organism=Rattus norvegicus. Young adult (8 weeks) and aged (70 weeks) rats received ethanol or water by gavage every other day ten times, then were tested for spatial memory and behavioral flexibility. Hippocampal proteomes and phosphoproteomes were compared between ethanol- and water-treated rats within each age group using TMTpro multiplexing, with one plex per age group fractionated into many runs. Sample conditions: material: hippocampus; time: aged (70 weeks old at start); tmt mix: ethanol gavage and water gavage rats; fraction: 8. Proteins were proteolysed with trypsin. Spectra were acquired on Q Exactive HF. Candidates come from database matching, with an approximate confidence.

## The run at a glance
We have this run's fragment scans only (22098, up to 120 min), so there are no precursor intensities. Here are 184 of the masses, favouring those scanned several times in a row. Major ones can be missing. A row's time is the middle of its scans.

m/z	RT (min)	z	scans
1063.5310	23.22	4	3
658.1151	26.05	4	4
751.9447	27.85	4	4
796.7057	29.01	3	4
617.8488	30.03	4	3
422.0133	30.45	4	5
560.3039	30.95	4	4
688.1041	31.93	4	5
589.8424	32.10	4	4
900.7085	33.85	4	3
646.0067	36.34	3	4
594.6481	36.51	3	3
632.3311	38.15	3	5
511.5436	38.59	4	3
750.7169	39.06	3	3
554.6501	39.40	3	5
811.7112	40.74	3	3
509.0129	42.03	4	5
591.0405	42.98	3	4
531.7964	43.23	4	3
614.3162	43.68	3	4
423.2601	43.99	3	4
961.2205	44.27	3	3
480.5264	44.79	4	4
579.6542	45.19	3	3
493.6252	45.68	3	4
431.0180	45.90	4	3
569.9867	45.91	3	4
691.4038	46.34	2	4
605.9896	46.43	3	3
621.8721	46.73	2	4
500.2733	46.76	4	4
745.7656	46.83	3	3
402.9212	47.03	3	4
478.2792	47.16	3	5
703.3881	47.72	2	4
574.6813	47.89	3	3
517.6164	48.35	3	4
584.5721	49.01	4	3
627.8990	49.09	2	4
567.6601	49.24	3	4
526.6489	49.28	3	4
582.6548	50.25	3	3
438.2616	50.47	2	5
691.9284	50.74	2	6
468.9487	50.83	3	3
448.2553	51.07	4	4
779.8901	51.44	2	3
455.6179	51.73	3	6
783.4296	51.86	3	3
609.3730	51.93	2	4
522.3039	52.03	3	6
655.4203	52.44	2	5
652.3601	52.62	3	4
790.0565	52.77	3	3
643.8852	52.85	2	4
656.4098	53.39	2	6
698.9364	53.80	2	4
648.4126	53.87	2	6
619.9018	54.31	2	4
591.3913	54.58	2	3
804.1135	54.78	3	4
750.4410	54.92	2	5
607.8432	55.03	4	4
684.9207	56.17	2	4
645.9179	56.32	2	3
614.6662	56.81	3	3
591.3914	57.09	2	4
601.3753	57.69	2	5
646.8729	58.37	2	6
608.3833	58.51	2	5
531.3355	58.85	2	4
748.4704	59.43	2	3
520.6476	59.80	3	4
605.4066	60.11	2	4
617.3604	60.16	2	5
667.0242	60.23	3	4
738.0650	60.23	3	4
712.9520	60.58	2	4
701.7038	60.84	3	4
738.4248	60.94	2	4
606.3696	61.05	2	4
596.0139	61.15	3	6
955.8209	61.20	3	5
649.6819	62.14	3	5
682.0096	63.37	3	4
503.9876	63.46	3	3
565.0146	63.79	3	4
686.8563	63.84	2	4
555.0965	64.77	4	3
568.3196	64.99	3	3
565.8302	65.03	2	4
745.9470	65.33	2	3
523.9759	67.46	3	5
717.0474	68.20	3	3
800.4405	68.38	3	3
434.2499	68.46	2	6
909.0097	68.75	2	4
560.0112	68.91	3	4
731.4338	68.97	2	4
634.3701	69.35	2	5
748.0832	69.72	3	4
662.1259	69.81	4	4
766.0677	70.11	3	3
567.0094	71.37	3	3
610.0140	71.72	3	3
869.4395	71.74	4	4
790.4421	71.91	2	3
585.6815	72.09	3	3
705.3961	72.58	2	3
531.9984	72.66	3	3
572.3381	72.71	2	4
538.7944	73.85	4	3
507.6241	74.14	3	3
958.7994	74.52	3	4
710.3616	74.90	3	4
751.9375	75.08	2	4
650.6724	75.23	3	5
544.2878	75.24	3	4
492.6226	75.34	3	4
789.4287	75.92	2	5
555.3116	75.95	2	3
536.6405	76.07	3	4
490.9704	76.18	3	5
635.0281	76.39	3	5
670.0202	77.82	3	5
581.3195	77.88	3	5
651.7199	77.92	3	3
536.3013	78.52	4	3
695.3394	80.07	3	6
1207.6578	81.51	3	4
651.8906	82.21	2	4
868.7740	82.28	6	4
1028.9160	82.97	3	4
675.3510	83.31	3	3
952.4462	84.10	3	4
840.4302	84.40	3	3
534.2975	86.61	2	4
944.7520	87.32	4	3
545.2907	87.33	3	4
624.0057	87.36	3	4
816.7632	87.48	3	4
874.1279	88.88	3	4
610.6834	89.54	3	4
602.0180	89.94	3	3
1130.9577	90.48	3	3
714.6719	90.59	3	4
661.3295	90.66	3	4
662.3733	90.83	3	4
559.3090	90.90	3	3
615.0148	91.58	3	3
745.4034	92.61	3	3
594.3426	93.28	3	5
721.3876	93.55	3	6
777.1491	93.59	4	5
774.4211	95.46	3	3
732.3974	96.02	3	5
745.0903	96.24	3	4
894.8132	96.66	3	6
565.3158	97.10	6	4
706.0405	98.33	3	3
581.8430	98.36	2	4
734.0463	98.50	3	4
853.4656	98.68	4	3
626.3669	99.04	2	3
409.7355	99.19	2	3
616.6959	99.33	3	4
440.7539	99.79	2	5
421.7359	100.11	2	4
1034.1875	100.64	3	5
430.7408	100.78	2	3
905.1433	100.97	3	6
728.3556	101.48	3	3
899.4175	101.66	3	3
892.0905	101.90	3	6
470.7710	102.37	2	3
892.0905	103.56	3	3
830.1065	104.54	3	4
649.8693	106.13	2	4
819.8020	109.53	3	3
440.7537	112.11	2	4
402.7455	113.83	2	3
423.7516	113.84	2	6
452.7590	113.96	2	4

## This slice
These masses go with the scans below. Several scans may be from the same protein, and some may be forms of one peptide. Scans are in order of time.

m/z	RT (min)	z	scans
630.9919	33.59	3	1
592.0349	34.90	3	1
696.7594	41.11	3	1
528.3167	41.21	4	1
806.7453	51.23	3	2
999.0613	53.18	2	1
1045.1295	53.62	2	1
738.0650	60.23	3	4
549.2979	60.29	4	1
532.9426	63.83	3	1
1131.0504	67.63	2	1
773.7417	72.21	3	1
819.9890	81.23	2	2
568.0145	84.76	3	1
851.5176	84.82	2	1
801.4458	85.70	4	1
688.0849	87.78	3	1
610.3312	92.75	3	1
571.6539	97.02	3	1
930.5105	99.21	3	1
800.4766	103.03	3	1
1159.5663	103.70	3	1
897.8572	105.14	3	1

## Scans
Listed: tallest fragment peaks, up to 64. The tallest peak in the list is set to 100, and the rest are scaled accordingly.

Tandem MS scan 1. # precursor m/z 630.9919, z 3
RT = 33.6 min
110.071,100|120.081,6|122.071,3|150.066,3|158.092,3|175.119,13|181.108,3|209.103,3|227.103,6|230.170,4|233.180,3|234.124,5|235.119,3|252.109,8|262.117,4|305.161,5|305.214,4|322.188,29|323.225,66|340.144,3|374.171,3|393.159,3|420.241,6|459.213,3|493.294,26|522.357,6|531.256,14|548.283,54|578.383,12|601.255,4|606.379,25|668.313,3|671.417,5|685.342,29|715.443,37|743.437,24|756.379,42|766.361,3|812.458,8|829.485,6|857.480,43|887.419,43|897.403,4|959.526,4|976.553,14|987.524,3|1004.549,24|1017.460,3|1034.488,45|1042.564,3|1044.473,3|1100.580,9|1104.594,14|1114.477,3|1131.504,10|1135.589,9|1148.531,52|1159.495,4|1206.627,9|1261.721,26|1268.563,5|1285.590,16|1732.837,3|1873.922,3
Peak annotations: 175.12 is y1+, 322.19 is y2+, 548.28 is y4+, 685.34 is y5+, 756.38 is y6+, 887.42 is y7+, 1034.49 is y8+, 1148.53 is y9+, 1285.59 is y10+, 493.29 is b2+, 606.38 is b3+, 743.44 is b4+, 857.48 is b5+, 1004.55 is b6+, 1135.59 is b7+, 1206.63 is b8+, 158.09 is y1-NH3+, 305.16 is y2-NH3+, 531.26 is y4-NH3+, 668.31 is y5-NH3+, 1017.46 is y8-NH3+, 1131.50 is y9-NH3+, 1268.56 is y10-NH3+, 420.24 is b5-H2O++, 987.52 is b6-NH3+, 578.38 is a3+, 715.44 is a4+, 829.49 is a5+, 976.55 is a6+, 181.11 is internal AH-CO, 209.10 is internal AH, 227.10 is internal PE, 234.12 is internal NF-CO, 235.12 is internal HP, 252.11 is internal HN, 262.12 is internal NF, 340.14 is internal MAH, 374.17 is internal PEF, 393.16 is internal NFM, 110.07 is immonium H, 120.08 is immonium F, 305.21 is tag ion
Likeliest peptide: (tmtpro)-TSIHNFMAHPEFR
Match confidence: 99%
Alternatives: none in contention

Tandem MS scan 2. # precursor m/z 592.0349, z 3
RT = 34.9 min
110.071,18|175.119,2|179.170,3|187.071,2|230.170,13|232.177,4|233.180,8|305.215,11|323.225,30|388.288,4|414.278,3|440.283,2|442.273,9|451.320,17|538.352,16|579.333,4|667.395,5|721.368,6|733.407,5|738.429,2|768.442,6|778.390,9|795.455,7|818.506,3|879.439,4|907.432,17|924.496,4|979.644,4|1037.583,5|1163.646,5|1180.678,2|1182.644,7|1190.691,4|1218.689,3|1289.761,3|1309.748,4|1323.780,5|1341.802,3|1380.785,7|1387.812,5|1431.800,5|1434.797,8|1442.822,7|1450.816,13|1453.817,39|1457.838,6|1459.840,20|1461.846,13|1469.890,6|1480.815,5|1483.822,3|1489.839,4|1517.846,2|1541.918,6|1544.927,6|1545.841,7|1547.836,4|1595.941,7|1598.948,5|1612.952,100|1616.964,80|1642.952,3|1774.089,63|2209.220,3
Peak annotations: 451.32 is y1+, 738.43 is y4+, 795.46 is y5+, 924.50 is y6+, 1037.58 is y7+, 979.64 is b3+, 1323.78 is b7+, 1774.09 is prec+, 305.22 is tag ion
Likeliest peptide: (tmtpro)-K(tmtpro)LEGSAEK(tmtpro)
Match confidence: 85%
Alternatives: none in contention

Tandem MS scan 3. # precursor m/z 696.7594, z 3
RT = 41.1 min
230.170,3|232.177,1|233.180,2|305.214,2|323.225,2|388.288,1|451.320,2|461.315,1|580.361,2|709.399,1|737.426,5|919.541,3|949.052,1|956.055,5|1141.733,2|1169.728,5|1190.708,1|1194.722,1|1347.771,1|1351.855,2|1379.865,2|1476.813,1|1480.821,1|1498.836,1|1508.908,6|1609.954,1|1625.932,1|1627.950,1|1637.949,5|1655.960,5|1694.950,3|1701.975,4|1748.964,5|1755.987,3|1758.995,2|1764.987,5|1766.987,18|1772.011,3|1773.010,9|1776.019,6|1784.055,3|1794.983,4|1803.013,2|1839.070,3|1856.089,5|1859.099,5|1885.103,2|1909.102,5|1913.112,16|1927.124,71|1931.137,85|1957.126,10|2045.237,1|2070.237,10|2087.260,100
Peak annotations: 451.32 is y1+, 580.36 is y2+, 709.40 is y3+, 919.54 is y5+, 1351.86 is y6+, 1627.95 is y8+, 461.32 is b1+, 737.43 is b3+, 1169.73 is b4+, 1379.87 is b6+, 1508.91 is b7+, 1637.95 is b8+, 1609.95 is y8-H2O+, 1141.73 is a4+, 305.21 is tag ion
Likeliest peptide: (tmtpro)-RFEK(tmtpro)PLEEK(tmtpro)
Match confidence: 90%
Alternatives: none in contention

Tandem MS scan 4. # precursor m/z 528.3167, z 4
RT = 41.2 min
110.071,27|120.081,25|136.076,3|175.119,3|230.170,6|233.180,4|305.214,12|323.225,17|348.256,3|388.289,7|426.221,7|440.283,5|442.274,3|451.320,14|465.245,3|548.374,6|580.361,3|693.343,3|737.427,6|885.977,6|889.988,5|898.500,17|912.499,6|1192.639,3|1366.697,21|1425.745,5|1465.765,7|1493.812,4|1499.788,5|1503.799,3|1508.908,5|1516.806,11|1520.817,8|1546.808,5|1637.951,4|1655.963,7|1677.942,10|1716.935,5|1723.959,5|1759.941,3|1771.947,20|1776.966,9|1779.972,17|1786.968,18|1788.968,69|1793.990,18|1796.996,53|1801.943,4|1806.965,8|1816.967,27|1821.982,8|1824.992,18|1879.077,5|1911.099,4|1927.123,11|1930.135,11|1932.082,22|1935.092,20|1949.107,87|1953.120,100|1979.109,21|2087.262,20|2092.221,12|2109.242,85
Peak annotations: none made
Likeliest peptide: none found

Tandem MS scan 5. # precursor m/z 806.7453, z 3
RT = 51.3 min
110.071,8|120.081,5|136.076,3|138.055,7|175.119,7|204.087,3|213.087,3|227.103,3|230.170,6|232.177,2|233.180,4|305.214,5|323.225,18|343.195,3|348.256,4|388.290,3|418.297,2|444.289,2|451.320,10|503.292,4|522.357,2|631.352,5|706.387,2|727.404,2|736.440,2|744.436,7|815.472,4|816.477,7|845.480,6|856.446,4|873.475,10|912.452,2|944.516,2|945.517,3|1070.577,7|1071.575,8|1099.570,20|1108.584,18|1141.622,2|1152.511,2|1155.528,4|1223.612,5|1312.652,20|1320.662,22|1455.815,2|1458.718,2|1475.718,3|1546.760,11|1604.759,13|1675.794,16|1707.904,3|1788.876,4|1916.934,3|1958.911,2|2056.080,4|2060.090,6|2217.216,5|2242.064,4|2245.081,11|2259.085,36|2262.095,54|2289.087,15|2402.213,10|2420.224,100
Peak annotations: 175.12 is y1+, 503.29 is y4+, 631.35 is y5+, 815.47 is y7+, 944.52 is y8+, 744.44 is b4+, 873.48 is b5+, 1099.57 is b7+, 727.40 is b4-NH3+, 856.45 is b5-NH3+, 845.48 is a5+, 1071.58 is a7+, 136.08 is immonium Y, 305.21 is tag ion
Likeliest peptide: (tmtpro)-RPGEEPEPDYEAIQTLNR
Match confidence: 90%
Alternatives: none in contention

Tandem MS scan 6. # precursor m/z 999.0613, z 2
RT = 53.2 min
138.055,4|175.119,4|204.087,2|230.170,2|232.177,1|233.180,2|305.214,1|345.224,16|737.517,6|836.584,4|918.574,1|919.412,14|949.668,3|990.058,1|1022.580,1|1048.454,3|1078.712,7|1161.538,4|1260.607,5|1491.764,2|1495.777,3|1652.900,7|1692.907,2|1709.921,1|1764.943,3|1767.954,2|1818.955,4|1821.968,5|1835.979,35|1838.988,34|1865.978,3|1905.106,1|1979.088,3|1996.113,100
Peak annotations: 175.12 is y1+, 345.22 is y3+, 919.41 is y8+, 1048.45 is y9+, 1161.54 is y10+, 1260.61 is y11+, 737.52 is b1+, 836.58 is b2+, 949.67 is b3+, 1078.71 is b4+, 1652.90 is b9+, 1709.92 is b10+, 1692.91 is b10-NH3+, 990.06 is prec-H2O++, 305.21 is tag ion
Likeliest peptide: (tmtpro)-K(tmtpro)VIEPMAC(cam)DGLR
Match confidence: 99%
Alternatives: none in contention

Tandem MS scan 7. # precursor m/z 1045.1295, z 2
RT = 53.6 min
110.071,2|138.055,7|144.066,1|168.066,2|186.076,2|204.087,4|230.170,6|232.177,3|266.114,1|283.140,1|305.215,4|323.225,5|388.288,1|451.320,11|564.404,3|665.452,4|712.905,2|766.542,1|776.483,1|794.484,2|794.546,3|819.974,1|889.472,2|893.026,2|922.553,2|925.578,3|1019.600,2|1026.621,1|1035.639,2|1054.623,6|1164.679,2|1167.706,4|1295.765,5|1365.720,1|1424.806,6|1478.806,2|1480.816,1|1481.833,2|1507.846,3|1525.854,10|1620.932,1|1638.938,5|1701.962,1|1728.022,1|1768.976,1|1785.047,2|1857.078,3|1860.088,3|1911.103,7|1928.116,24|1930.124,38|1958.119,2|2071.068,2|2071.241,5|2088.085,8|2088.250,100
Peak annotations: 451.32 is y1+, 564.40 is y2+, 665.45 is y3+, 922.55 is y5+, 1035.64 is y6+, 1164.68 is y7+, 1728.02 is y9+, 925.58 is b3+, 1054.62 is b4+, 1167.71 is b5+, 1295.77 is b6+, 1424.81 is b7+, 712.91 is b7++, 1525.85 is b8+, 1638.94 is b9+, 819.97 is b9++, 776.48 is y4-H2O+, 1507.85 is b8-H2O+, 1620.93 is b9-H2O+, 766.54 is a2+, 1026.62 is a4+, 305.22 is tag ion
Likeliest peptide: (tmtpro)-GK(tmtpro)MELQETIK(tmtpro)
Match confidence: 99%
Alternatives: none in contention

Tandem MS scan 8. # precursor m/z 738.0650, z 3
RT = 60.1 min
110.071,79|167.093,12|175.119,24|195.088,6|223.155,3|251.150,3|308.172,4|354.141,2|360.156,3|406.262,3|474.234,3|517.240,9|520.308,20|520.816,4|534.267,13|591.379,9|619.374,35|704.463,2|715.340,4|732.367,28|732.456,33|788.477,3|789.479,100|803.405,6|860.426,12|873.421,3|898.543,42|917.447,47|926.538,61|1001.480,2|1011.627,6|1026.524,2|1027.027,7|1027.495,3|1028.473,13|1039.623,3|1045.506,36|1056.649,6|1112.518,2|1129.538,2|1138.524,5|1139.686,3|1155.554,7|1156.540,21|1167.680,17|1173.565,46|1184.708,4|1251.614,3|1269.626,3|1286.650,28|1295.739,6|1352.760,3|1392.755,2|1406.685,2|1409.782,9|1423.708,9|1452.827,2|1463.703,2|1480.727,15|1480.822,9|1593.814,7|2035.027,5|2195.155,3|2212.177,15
Peak annotations: 175.12 is y1+, 534.27 is y4+, 732.37 is y6+, 803.41 is y7+, 860.43 is y8+, 917.45 is y9+, 1045.51 is y10+, 1173.57 is y11+, 1286.65 is y12+, 1423.71 is y13+, 1480.73 is y14+, 1593.81 is y15+, 406.26 is b1+, 520.31 is b2+, 619.37 is b3+, 732.46 is b4+, 789.48 is b5+, 926.54 is b6+, 1039.62 is b7+, 1167.68 is b8+, 1295.74 is b9+, 1352.76 is b10+, 1409.78 is b11+, 1480.82 is b12+, 517.24 is y4-NH3+, 715.34 is y6-NH3+, 1027.50 is y10-H2O+, 1028.47 is y10-NH3+, 1155.55 is y11-H2O+, 1156.54 is y11-NH3+, 1269.63 is y12-NH3+, 1406.69 is y13-NH3+, 1463.70 is y14-NH3+, 1392.76 is b11-NH3+, 591.38 is a3+, 704.46 is a4+, 898.54 is a6+, 1011.63 is a7+, 1139.69 is a8+, 1452.83 is a12+, 2212.18 is prec+, 167.09 is internal GH-CO, 195.09 is internal GH, 223.16 is internal HL-CO, 251.15 is internal HL, 308.17 is internal LGH, 360.16 is internal PFD, 110.07 is immonium H
Likeliest peptide: (tmtpro)-TNVLGHLQQGGAPTPFDR
Match confidence: 99%
Alternatives: none in contention

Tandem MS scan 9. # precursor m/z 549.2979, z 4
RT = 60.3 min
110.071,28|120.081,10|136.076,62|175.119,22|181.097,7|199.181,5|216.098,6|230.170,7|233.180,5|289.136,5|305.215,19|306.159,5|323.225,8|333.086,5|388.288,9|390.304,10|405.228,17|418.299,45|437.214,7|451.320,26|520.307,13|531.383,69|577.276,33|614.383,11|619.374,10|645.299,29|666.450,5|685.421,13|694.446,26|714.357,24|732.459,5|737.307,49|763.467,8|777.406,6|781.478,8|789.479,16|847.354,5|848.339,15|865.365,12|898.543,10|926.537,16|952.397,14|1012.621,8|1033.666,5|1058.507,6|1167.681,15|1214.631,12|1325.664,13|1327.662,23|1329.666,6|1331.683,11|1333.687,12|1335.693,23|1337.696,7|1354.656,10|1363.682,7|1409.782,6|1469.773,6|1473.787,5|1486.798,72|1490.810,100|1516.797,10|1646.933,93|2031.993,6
Peak annotations: 175.12 is y1+, 437.21 is y3+, 714.36 is y6+, 520.31 is b2+, 619.37 is b3+, 732.46 is b4+, 789.48 is b5+, 926.54 is b6+, 1167.68 is b8+, 1409.78 is b11+, 898.54 is a6+, 110.07 is immonium H, 120.08 is immonium F, 305.22 is tag ion
Likeliest peptide: (tmtpro)-TNVLGHLQQGGAPT(-h2o)PFDR
Match confidence: 35%
Alternatives: none in contention

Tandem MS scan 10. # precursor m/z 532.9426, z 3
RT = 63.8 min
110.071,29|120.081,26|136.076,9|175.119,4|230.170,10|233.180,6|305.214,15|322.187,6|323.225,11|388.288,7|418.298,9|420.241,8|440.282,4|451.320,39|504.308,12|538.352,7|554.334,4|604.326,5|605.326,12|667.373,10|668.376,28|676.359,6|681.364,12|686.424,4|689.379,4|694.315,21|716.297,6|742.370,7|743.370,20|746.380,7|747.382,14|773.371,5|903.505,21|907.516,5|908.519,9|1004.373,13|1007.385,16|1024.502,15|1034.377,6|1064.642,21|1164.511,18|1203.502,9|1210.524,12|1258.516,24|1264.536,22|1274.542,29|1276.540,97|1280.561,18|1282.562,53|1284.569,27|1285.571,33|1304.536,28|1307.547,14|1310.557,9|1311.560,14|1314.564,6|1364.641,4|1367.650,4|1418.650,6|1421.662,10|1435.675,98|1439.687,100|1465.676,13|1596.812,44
Peak annotations: none made
Likeliest peptide: not identified

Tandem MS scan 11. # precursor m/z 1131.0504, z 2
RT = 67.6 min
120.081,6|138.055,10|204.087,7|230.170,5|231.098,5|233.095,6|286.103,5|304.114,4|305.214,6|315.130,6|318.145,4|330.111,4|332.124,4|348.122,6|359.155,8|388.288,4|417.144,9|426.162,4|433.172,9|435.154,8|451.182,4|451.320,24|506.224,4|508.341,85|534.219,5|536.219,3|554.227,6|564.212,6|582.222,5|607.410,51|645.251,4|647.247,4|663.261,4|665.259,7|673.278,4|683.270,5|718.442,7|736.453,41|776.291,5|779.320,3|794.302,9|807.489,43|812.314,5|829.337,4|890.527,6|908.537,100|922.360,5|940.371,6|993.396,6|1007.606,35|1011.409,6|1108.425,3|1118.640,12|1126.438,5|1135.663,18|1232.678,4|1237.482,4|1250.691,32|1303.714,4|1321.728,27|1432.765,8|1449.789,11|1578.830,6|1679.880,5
Peak annotations: 451.32 is y1+, 508.34 is y2+, 607.41 is y3+, 736.45 is y4+, 807.49 is y5+, 908.54 is y6+, 1007.61 is y7+, 1135.66 is y8+, 1250.69 is y9+, 1321.73 is y10+, 1449.79 is y11+, 1578.83 is y12+, 1679.88 is y13+, 233.10 is b2+, 348.12 is b3+, 435.15 is b4+, 582.22 is b5+, 683.27 is b6+, 812.31 is b7+, 940.37 is b8+, 1011.41 is b9+, 1126.44 is b10+, 718.44 is y4-H2O+, 890.53 is y6-H2O+, 1118.64 is y8-NH3+, 1232.68 is y9-H2O+, 1303.71 is y10-H2O+, 1432.77 is y11-NH3+, 330.11 is b3-H2O+, 417.14 is b4-H2O+, 564.21 is b5-H2O+, 665.26 is b6-H2O+, 794.30 is b7-H2O+, 922.36 is b8-H2O+, 993.40 is b9-H2O+, 1108.43 is b10-H2O+, 554.23 is a5+, 231.10 is internal TE, 286.10 is internal TDS-H2O, 304.11 is internal TDS, 315.13 is internal QAD, 359.16 is internal TEQ, 451.18 is internal TDSF, 506.22 is internal FTEQ, 120.08 is immonium F, 305.21 is tag ion
Likeliest peptide: MTDSFTEQADQVTAEVGK(tmtpro)
Match confidence: 99%
Alternatives: none in contention

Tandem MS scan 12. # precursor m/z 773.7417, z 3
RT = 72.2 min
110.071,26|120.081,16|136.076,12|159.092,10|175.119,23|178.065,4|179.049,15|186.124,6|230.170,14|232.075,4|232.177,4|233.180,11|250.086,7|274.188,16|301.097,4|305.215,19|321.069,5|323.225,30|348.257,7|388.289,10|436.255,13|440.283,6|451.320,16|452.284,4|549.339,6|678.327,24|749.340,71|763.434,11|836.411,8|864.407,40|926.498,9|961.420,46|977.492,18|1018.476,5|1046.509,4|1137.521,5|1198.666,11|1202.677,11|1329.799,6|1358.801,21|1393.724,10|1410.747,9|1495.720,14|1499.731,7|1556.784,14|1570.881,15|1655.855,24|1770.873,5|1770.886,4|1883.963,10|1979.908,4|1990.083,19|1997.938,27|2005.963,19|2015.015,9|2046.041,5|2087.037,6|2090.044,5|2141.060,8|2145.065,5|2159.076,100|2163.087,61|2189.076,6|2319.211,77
Peak annotations: 175.12 is y1+, 274.19 is y2+, 749.34 is y5+, 961.42 is y7+, 1393.72 is y8+, 1556.78 is y9+, 1655.86 is y10+, 1770.89 is y11+, 1883.96 is y12+, 436.26 is b1+, 549.34 is b2+, 763.43 is b4+, 926.50 is b5+, 1358.80 is b6+, 1570.88 is b8+, 2046.04 is b11+, 2319.21 is prec+, 136.08 is immonium Y, 159.09 is immonium W, 305.22 is tag ion
Likeliest peptide: (tmtpro)-MIDVYK(tmtpro)PDWC(cam)EVR
Match confidence: 99%
Alternatives: none in contention

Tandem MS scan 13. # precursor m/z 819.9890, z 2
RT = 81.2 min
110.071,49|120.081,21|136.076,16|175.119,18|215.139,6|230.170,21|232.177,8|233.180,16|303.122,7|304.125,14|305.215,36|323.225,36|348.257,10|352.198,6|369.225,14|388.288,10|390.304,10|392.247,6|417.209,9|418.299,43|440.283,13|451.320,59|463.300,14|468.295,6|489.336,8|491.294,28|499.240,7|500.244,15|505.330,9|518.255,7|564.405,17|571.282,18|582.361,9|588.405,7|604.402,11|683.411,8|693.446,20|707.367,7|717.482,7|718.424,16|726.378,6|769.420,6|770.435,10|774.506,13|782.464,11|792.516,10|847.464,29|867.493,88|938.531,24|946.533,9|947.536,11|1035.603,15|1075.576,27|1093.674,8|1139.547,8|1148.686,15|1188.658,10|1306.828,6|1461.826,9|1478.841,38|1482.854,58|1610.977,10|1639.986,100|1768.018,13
Peak annotations: 451.32 is y1+, 564.41 is y2+, 693.45 is y3+, 792.52 is y4+, 1035.60 is y6+, 1148.69 is y7+, 491.29 is b1+, 718.42 is b3+, 847.46 is b4+, 946.53 is b5+, 1075.58 is b6+, 1188.66 is b7+, 774.51 is y4-H2O+, 463.30 is a1+, 305.22 is tag ion
Likeliest peptide: (tmtpro)-WLNEVELK(tmtpro)
Match confidence: 99%
Alternatives: none in contention

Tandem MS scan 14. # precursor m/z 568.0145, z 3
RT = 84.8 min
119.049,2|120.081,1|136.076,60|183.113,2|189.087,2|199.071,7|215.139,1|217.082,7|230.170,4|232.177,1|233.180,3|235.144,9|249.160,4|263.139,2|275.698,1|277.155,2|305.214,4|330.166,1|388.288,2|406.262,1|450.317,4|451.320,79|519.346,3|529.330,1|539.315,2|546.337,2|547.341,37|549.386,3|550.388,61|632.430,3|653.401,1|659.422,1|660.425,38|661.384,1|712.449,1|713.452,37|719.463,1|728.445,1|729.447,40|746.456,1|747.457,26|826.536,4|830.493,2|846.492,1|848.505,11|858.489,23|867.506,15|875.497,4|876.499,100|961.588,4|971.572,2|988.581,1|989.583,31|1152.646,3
Peak annotations: 451.32 is y1+, 550.39 is y2+, 275.70 is y2++, 713.45 is y3+, 826.54 is y4+, 547.34 is b2+, 660.43 is b3+, 747.46 is b4+, 876.50 is b5+, 989.58 is b6+, 1152.65 is b7+, 529.33 is b2-H2O+, 729.45 is b4-H2O+, 858.49 is b5-H2O+, 971.57 is b6-H2O+, 406.26 is a1+, 519.35 is a2+, 632.43 is a3+, 719.46 is a4+, 848.51 is a5+, 961.59 is a6+, 189.09 is internal SE-CO, 199.07 is internal SE-H2O, 217.08 is internal SE, 235.14 is internal YV-CO, 249.16 is internal LY-CO, 263.14 is internal YV, 277.16 is internal LY, 330.17 is internal LSE, 136.08 is immonium Y, 305.21 is tag ion
Likeliest peptide: (tmtpro)-ELLSELYVK(tmtpro)
Match confidence: 99%
Alternatives: none in contention

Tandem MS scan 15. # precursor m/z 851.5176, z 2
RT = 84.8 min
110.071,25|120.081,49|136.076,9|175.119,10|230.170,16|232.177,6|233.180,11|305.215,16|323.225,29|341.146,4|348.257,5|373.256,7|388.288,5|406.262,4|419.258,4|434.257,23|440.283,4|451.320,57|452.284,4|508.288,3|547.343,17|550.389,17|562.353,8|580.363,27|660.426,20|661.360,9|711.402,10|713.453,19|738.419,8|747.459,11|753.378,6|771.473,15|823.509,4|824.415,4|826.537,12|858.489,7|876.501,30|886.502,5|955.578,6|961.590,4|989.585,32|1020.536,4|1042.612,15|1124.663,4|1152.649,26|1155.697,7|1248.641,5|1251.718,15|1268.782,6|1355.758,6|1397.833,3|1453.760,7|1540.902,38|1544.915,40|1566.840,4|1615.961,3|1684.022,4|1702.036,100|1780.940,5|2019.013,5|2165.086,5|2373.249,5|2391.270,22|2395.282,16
The same neutral mass as scan 14, at another charge and at about the same time. Recurring here: that scan's b4+, b5+, b6+, b7+, y1+, y2+, y3+ and y4+.
Peak annotations: 451.32 is y1+, 550.39 is y2+, 713.45 is y3+, 826.54 is y4+, 955.58 is y5+, 1042.61 is y6+, 1155.70 is y7+, 1268.78 is y8+, 434.26 is b1+, 547.34 is b2+, 660.43 is b3+, 747.46 is b4+, 876.50 is b5+, 989.59 is b6+, 1152.65 is b7+, 1251.72 is b8+, 858.49 is b5-H2O+, 406.26 is a1+, 961.59 is a6+, 1702.04 is prec+, 136.08 is immonium Y, 305.22 is tag ion
Likeliest peptide: (tmtpro)-ELLSELYVK(tmtpro)
Match confidence: 99%
Alternatives: none in contention

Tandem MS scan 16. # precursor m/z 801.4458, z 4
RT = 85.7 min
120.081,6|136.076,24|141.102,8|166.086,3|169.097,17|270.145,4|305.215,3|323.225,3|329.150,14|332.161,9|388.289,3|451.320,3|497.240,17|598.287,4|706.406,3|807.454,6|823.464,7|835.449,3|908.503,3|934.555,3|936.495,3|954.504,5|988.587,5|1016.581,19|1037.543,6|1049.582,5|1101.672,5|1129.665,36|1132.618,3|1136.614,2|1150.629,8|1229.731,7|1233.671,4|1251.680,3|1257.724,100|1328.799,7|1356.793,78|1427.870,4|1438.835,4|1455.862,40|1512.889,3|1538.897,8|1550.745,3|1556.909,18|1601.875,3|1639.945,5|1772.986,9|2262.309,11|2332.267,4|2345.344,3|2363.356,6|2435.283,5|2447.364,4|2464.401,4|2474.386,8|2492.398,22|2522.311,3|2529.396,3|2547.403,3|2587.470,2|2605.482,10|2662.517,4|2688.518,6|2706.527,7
Peak annotations: 166.09 is y1+, 329.15 is y2+, 497.24 is y4+, 598.29 is y5+, 1150.63 is y18++, 1016.58 is b7+, 1129.67 is b8+, 1257.72 is b9+, 1356.79 is b10+, 1455.86 is b11+, 1556.91 is b12+, 1772.99 is b14+, 2262.31 is b16+, 2363.36 is b17+, 2492.40 is b18+, 2605.48 is b19+, 2706.53 is b20+, 1438.84 is b11-NH3+, 1538.90 is b12-H2O+, 1639.95 is b13-H2O+, 2345.34 is b17-H2O+, 2474.39 is b18-H2O+, 2587.47 is b19-H2O+, 2688.52 is b20-H2O+, 988.59 is a7+, 1101.67 is a8+, 1229.73 is a9+, 1328.80 is a10+, 1427.87 is a11+, 2464.40 is a18+, 1601.88 is prec++, 141.10 is internal PA-CO, 169.10 is internal PA, 270.15 is internal TPA, 332.16 is internal PAY, 706.41 is internal TDGK(tmtpro), 120.08 is immonium F, 136.08 is immonium Y, 305.22 is tag ion
Likeliest peptide: (tmtpro)-RPNSGSLIQVVTTDGK(tmtpro)TELTPAYF
Match confidence: 99%
Alternatives: none in contention

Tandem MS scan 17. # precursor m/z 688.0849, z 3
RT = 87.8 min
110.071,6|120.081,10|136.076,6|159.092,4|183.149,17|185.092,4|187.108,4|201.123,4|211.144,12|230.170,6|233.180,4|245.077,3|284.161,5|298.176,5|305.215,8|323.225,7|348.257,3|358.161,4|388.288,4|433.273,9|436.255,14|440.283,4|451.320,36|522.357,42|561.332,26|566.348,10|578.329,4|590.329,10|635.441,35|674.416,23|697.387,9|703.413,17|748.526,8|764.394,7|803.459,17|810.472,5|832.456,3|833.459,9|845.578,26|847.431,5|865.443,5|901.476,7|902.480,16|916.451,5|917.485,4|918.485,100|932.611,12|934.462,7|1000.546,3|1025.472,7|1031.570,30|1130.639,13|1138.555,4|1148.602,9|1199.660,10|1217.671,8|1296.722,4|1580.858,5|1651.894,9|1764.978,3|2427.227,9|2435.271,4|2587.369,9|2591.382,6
Peak annotations: 451.32 is y1+, 522.36 is y2+, 635.44 is y3+, 748.53 is y4+, 845.58 is y5+, 932.61 is y6+, 433.27 is b1+, 561.33 is b2+, 674.42 is b3+, 803.46 is b4+, 918.49 is b5+, 1031.57 is b6+, 1130.64 is b7+, 1217.67 is b8+, 1199.66 is b8-H2O+, 1296.72 is b9-H2O+, 183.15 is internal PI-CO, 185.09 is internal SP, 187.11 is internal VS, 211.14 is internal PI, 245.08 is internal ED, 284.16 is internal VSP, 298.18 is internal SPI, 358.16 is internal LED, 305.22 is tag ion
Likeliest peptide: (tmtpro)-QQLEDIVSPIIAK(tmtpro)
Match confidence: 99%
Alternatives: none in contention

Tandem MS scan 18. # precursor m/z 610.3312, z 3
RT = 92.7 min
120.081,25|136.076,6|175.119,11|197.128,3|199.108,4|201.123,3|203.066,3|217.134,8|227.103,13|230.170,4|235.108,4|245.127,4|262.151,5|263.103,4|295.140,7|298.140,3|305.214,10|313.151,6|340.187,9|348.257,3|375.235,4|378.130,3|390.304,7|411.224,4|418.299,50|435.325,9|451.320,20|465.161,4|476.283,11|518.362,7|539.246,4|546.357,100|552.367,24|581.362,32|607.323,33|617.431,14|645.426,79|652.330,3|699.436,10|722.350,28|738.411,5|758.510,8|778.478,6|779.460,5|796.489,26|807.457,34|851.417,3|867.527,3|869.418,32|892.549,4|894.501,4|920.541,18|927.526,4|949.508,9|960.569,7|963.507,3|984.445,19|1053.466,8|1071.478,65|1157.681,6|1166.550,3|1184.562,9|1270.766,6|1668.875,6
Peak annotations: 175.12 is y1+, 262.15 is y2+, 375.24 is y3+, 476.28 is y4+, 607.32 is y5+, 722.35 is y6+, 869.42 is y7+, 984.45 is y8+, 1071.48 is y9+, 1184.56 is y10+, 418.30 is b1+, 546.36 is b2+, 645.43 is b3+, 758.51 is b4+, 960.57 is b6+, 245.13 is y2-NH3+, 1053.47 is y9-H2O+, 1166.55 is y10-H2O+, 390.30 is a1+, 518.36 is a2+, 617.43 is a3+, 201.12 is internal IS, 203.07 is internal SD, 235.11 is internal DF-CO, 263.10 is internal DF, 378.13 is internal DFD, 465.16 is internal SDFD, 120.08 is immonium F, 305.21 is tag ion
Likeliest peptide: (tmtpro)-LQVISDFDMTLSR
Match confidence: 99%
Alternatives: none in contention

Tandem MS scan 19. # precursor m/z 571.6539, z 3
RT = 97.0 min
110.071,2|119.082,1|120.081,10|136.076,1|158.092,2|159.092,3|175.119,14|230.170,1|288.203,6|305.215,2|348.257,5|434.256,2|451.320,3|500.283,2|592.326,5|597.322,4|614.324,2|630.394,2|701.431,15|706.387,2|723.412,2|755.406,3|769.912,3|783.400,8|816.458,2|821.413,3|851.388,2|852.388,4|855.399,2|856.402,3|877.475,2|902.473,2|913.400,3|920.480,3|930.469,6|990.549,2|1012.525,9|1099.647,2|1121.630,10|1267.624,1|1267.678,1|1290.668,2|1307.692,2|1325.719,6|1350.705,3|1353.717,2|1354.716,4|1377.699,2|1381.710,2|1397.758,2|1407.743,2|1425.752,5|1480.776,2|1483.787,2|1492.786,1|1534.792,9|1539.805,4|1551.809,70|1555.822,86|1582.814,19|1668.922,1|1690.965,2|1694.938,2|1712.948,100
Peak annotations: 175.12 is y1+, 288.20 is y2+, 630.39 is y6+, 701.43 is y7+, 816.46 is y8+, 1099.65 is y11+, 1307.69 is y13+, 1012.53 is b7+, 1267.68 is b10+, 1354.72 is b11+, 1425.75 is b12+, 158.09 is y1-NH3+, 1290.67 is y13-NH3+, 1407.74 is b12-H2O+, 1397.76 is a12+, 1712.95 is prec+, 305.22 is tag ion
Likeliest peptide: (tmtpro)-TGEAIVDAALSALR plus a sodium ion in place of a proton (+21.982 Da), site not determined
Match confidence: 40%
Alternatives: none in contention

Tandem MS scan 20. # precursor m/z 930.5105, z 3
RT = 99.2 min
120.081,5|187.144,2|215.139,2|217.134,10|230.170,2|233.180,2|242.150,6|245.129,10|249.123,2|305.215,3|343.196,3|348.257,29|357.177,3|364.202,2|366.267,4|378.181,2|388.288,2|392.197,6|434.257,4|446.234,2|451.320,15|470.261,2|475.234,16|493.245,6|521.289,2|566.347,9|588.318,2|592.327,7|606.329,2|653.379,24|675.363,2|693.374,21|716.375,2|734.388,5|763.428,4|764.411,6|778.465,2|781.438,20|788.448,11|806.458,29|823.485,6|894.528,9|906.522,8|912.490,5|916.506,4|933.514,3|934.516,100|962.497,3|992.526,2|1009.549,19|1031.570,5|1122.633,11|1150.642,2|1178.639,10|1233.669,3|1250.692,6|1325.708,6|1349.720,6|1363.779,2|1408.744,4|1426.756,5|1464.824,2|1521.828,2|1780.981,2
Peak annotations: 451.32 is y1+, 566.35 is y2+, 653.38 is y3+, 781.44 is y4+, 894.53 is y5+, 1009.55 is y6+, 1122.63 is y7+, 1250.69 is y8+, 1363.78 is y9+, 1464.82 is y10+, 434.26 is b1+, 521.29 is b2+, 592.33 is b3+, 693.37 is b4+, 806.46 is b5+, 934.52 is b6+, 1031.57 is b7+, 1178.64 is b8+, 1325.71 is b9+, 1426.76 is b10+, 1780.98 is b13+, 763.43 is y4-H2O+, 764.41 is y4-NH3+, 1233.67 is y8-NH3+, 675.36 is b4-H2O+, 788.45 is b5-H2O+, 916.51 is b6-H2O+, 1408.74 is b10-H2O+, 1521.83 is b11-H2O+, 778.47 is a5+, 906.52 is a6+, 1150.64 is a8+, 187.14 is internal TL-CO, 215.14 is internal TL, 217.13 is internal PF-CO, 242.15 is internal LQ, 245.13 is internal PF, 249.12 is internal FT, 343.20 is internal TLQ, 357.18 is internal QLD, 392.20 is internal PFF, 470.26 is internal LQLD, 493.25 is internal PFFT, 606.33 is internal PFFTL, 734.39 is internal PFFTLQ, 120.08 is immonium F, 305.22 is tag ion
Likeliest peptide: (tmtpro)-ESATLQPFFTLQLDIQSDK(tmtpro)
Match confidence: 99%
Alternatives: none in contention

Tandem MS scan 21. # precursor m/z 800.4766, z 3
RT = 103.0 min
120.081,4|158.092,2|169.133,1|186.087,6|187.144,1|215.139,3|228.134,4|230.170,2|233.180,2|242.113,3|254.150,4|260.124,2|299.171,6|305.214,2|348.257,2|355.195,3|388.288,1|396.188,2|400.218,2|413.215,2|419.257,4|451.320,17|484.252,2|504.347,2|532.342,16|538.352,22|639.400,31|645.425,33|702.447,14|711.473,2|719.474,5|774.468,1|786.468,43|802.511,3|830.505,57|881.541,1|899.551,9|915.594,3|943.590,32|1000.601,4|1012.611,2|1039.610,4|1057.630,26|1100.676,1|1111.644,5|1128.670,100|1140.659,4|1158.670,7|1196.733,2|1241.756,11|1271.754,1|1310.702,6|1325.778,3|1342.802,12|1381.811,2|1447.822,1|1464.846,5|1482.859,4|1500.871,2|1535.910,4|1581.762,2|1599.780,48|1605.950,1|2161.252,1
Peak annotations: 451.32 is y1+, 538.35 is y2+, 639.40 is y3+, 786.47 is y4+, 899.55 is y5+, 1000.60 is y6+, 1158.67 is y8+, 1271.75 is y9+, 419.26 is b1+, 532.34 is b2+, 645.43 is b3+, 702.45 is b4+, 830.51 is b5+, 943.59 is b6+, 1057.63 is b7+, 1128.67 is b8+, 1241.76 is b9+, 1342.80 is b10+, 1500.87 is b12+, 881.54 is y5-H2O+, 1140.66 is y8-H2O+, 1111.64 is b8-NH3+, 1325.78 is b10-NH3+, 1381.81 is b11-H2O+, 1482.86 is b12-H2O+, 504.35 is a2+, 802.51 is a5+, 915.59 is a6+, 1100.68 is a8+, 158.09 is internal GQ-CO, 186.09 is internal GQ, 187.14 is internal LT-CO, 215.14 is internal LT, 228.13 is internal IN, 242.11 is internal TGT-H2O, 260.12 is internal TGT, 299.17 is internal LGQ, 400.22 is internal NALT, 413.22 is internal GQIN, 120.08 is immonium F, 305.21 is tag ion
Likeliest peptide: (tmtpro)-NILGQINALTGTLFTSK(tmtpro)
Match confidence: 99%
Alternatives: none in contention

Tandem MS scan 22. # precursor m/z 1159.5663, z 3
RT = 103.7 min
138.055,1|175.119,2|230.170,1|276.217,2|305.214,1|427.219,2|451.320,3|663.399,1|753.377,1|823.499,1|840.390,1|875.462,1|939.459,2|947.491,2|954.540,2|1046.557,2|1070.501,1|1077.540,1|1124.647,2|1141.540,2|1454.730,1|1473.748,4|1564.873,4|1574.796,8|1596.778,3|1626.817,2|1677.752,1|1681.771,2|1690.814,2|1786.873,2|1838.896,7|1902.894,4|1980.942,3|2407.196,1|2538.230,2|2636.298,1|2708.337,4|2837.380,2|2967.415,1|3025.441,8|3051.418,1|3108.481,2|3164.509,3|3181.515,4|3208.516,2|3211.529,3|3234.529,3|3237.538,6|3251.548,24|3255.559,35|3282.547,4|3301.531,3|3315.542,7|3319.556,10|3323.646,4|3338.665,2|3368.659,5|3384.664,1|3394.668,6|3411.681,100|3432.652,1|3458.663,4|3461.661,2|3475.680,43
Peak annotations: 175.12 is y1+, 947.49 is y9+, 1046.56 is y10+, 1473.75 is y14+, 1574.80 is y15+, 1786.87 is y17+, 2407.20 is y23+, 2538.23 is y24+, 2708.34 is y26+, 2837.38 is y27+, 3025.44 is y29+, 840.39 is b5+, 939.46 is b6+, 1070.50 is b7+, 1141.54 is b8+, 1690.81 is b13+, 1902.89 is b15+, 875.46 is b6-CH4SO+, 1077.54 is b8-CH4SO+, 1454.73 is b11-CH4SO+, 1626.82 is b13-CH4SO+, 1838.90 is b15-CH4SO+, 305.21 is tag ion
Likeliest peptide: (tmtpro)-M(ox)GMEAVMALLEATPDTPAC(cam)VVSLSGNQSVR, carrying a sodium ion in place of a proton (+21.982 Da) at an undetermined site
Match confidence: 35%
Alternatives: none in contention

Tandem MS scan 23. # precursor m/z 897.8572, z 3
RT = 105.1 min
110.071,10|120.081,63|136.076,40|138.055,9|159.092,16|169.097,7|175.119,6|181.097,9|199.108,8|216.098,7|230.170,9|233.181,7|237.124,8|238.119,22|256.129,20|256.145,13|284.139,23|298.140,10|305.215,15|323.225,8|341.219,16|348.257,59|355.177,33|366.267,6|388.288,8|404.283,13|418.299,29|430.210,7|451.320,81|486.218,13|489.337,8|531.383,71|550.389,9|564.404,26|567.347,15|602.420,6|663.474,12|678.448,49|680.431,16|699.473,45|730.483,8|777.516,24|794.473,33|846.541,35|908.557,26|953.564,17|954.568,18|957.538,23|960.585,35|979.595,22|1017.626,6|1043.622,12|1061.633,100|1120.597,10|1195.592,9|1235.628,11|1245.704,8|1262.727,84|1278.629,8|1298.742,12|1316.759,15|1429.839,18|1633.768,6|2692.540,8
Peak annotations: 451.32 is y1+, 564.40 is y2+, 678.45 is y3+, 777.52 is y4+, 908.56 is y5+, 979.60 is y6+, 1262.73 is y8+, 418.30 is b1+, 531.38 is b2+, 699.47 is b4+, 846.54 is b5+, 960.59 is b6+, 1061.63 is b7+, 1316.76 is b10+, 1429.84 is b11+, 1245.70 is y8-NH3+, 1043.62 is b7-H2O+, 1298.74 is b10-H2O+, 169.10 is internal PA, 181.10 is internal TP-H2O, 199.11 is internal TP, 216.10 is internal NT, 238.12 is internal PTG-H2O, 256.13 is internal PTG, 256.15 is internal PW-CO, 284.14 is internal PW, 355.18 is internal PWA, 430.21 is internal PAFN, 486.22 is internal PWAM, 120.08 is immonium F, 159.09 is immonium W, 305.22 is tag ion
Likeliest peptide: (tmtpro)-LLPAFNTPTGIPWAMVNLK(tmtpro)
Match confidence: 99%
Alternatives: none in contention

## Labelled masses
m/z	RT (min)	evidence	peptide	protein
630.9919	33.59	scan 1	(tmtpro)-TSIHNFMAHPEFR	Atp2b2
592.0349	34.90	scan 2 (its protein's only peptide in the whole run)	(tmtpro)-K(tmtpro)LEGSAEK(tmtpro)	H1f10 (rests on one peptide)
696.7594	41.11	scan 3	(tmtpro)-RFEK(tmtpro)PLEEK(tmtpro)	Serbp1
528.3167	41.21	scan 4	not assigned	-
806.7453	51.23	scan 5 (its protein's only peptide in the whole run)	(tmtpro)-RPGEEPEPDYEAIQTLNR	Pag1 (rests on one peptide)
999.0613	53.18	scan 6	(tmtpro)-K(tmtpro)VIEPMAC(cam)DGLR	Atp2b2
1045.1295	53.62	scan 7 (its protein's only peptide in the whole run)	(tmtpro)-GK(tmtpro)MELQETIK(tmtpro)	Ndufa6 (rests on one peptide)
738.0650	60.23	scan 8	(tmtpro)-TNVLGHLQQGGAPTPFDR	Pfkl
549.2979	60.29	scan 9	(tmtpro)-TNVLGHLQQGGAPT(-h2o)PFDR (only a guess)	Pfkl, if the peptide is right
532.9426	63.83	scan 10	not assigned	-
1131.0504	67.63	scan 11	MTDSFTEQADQVTAEVGK(tmtpro)	Qdpr
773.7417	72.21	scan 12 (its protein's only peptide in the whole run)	(tmtpro)-MIDVYK(tmtpro)PDWC(cam)EVR	Cacna1i (rests on one peptide)
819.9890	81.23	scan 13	(tmtpro)-WLNEVELK(tmtpro)	Dmd
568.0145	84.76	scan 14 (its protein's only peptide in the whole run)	(tmtpro)-ELLSELYVK(tmtpro)	Phka1 (rests on one peptide)
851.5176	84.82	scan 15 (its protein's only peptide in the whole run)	(tmtpro)-ELLSELYVK(tmtpro)	Phka1 (rests on one peptide)
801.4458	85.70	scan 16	(tmtpro)-RPNSGSLIQVVTTDGK(tmtpro)TELTPAYF	Qdpr
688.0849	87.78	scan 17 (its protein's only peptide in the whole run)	(tmtpro)-QQLEDIVSPIIAK(tmtpro)	Ankrd45 (rests on one peptide)
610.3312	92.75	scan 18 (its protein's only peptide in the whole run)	(tmtpro)-LQVISDFDMTLSR	Nt5c3b (rests on one peptide)
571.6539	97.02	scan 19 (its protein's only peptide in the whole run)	(tmtpro)-TGEAIVDAALSALR with a sodium ion in place of a proton (+21.982 Da); the site is not settled (only a guess)	Pdia6, if the peptide is right (rests on one peptide)
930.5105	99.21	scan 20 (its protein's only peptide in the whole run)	(tmtpro)-ESATLQPFFTLQLDIQSDK(tmtpro)	Usp10 (rests on one peptide)
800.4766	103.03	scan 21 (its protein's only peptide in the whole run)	(tmtpro)-NILGQINALTGTLFTSK(tmtpro)	Efl1 (rests on one peptide)
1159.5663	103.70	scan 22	(tmtpro)-M(ox)GMEAVMALLEATPDTPAC(cam)VVSLSGNQSVR with a sodium ion in place of a proton (+21.982 Da); the site is not settled (only a guess)	Pfkl, if the peptide is right
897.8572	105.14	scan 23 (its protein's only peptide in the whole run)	(tmtpro)-LLPAFNTPTGIPWAMVNLK(tmtpro)	Man1a2 (rests on one peptide)

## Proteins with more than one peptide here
- Scans 1 and 6: 2 peptides of Plasma membrane calcium-transporting ATPase 2 (Atp2b2, P11506). These scans cover residues 659-670 and 1162-1174 of its 1243 residues.
- Scans 11 and 16: 2 peptides of Dihydropteridine reductase (Qdpr, P11348). These scans cover residues 53-70 and 218-241 of its 241 residues.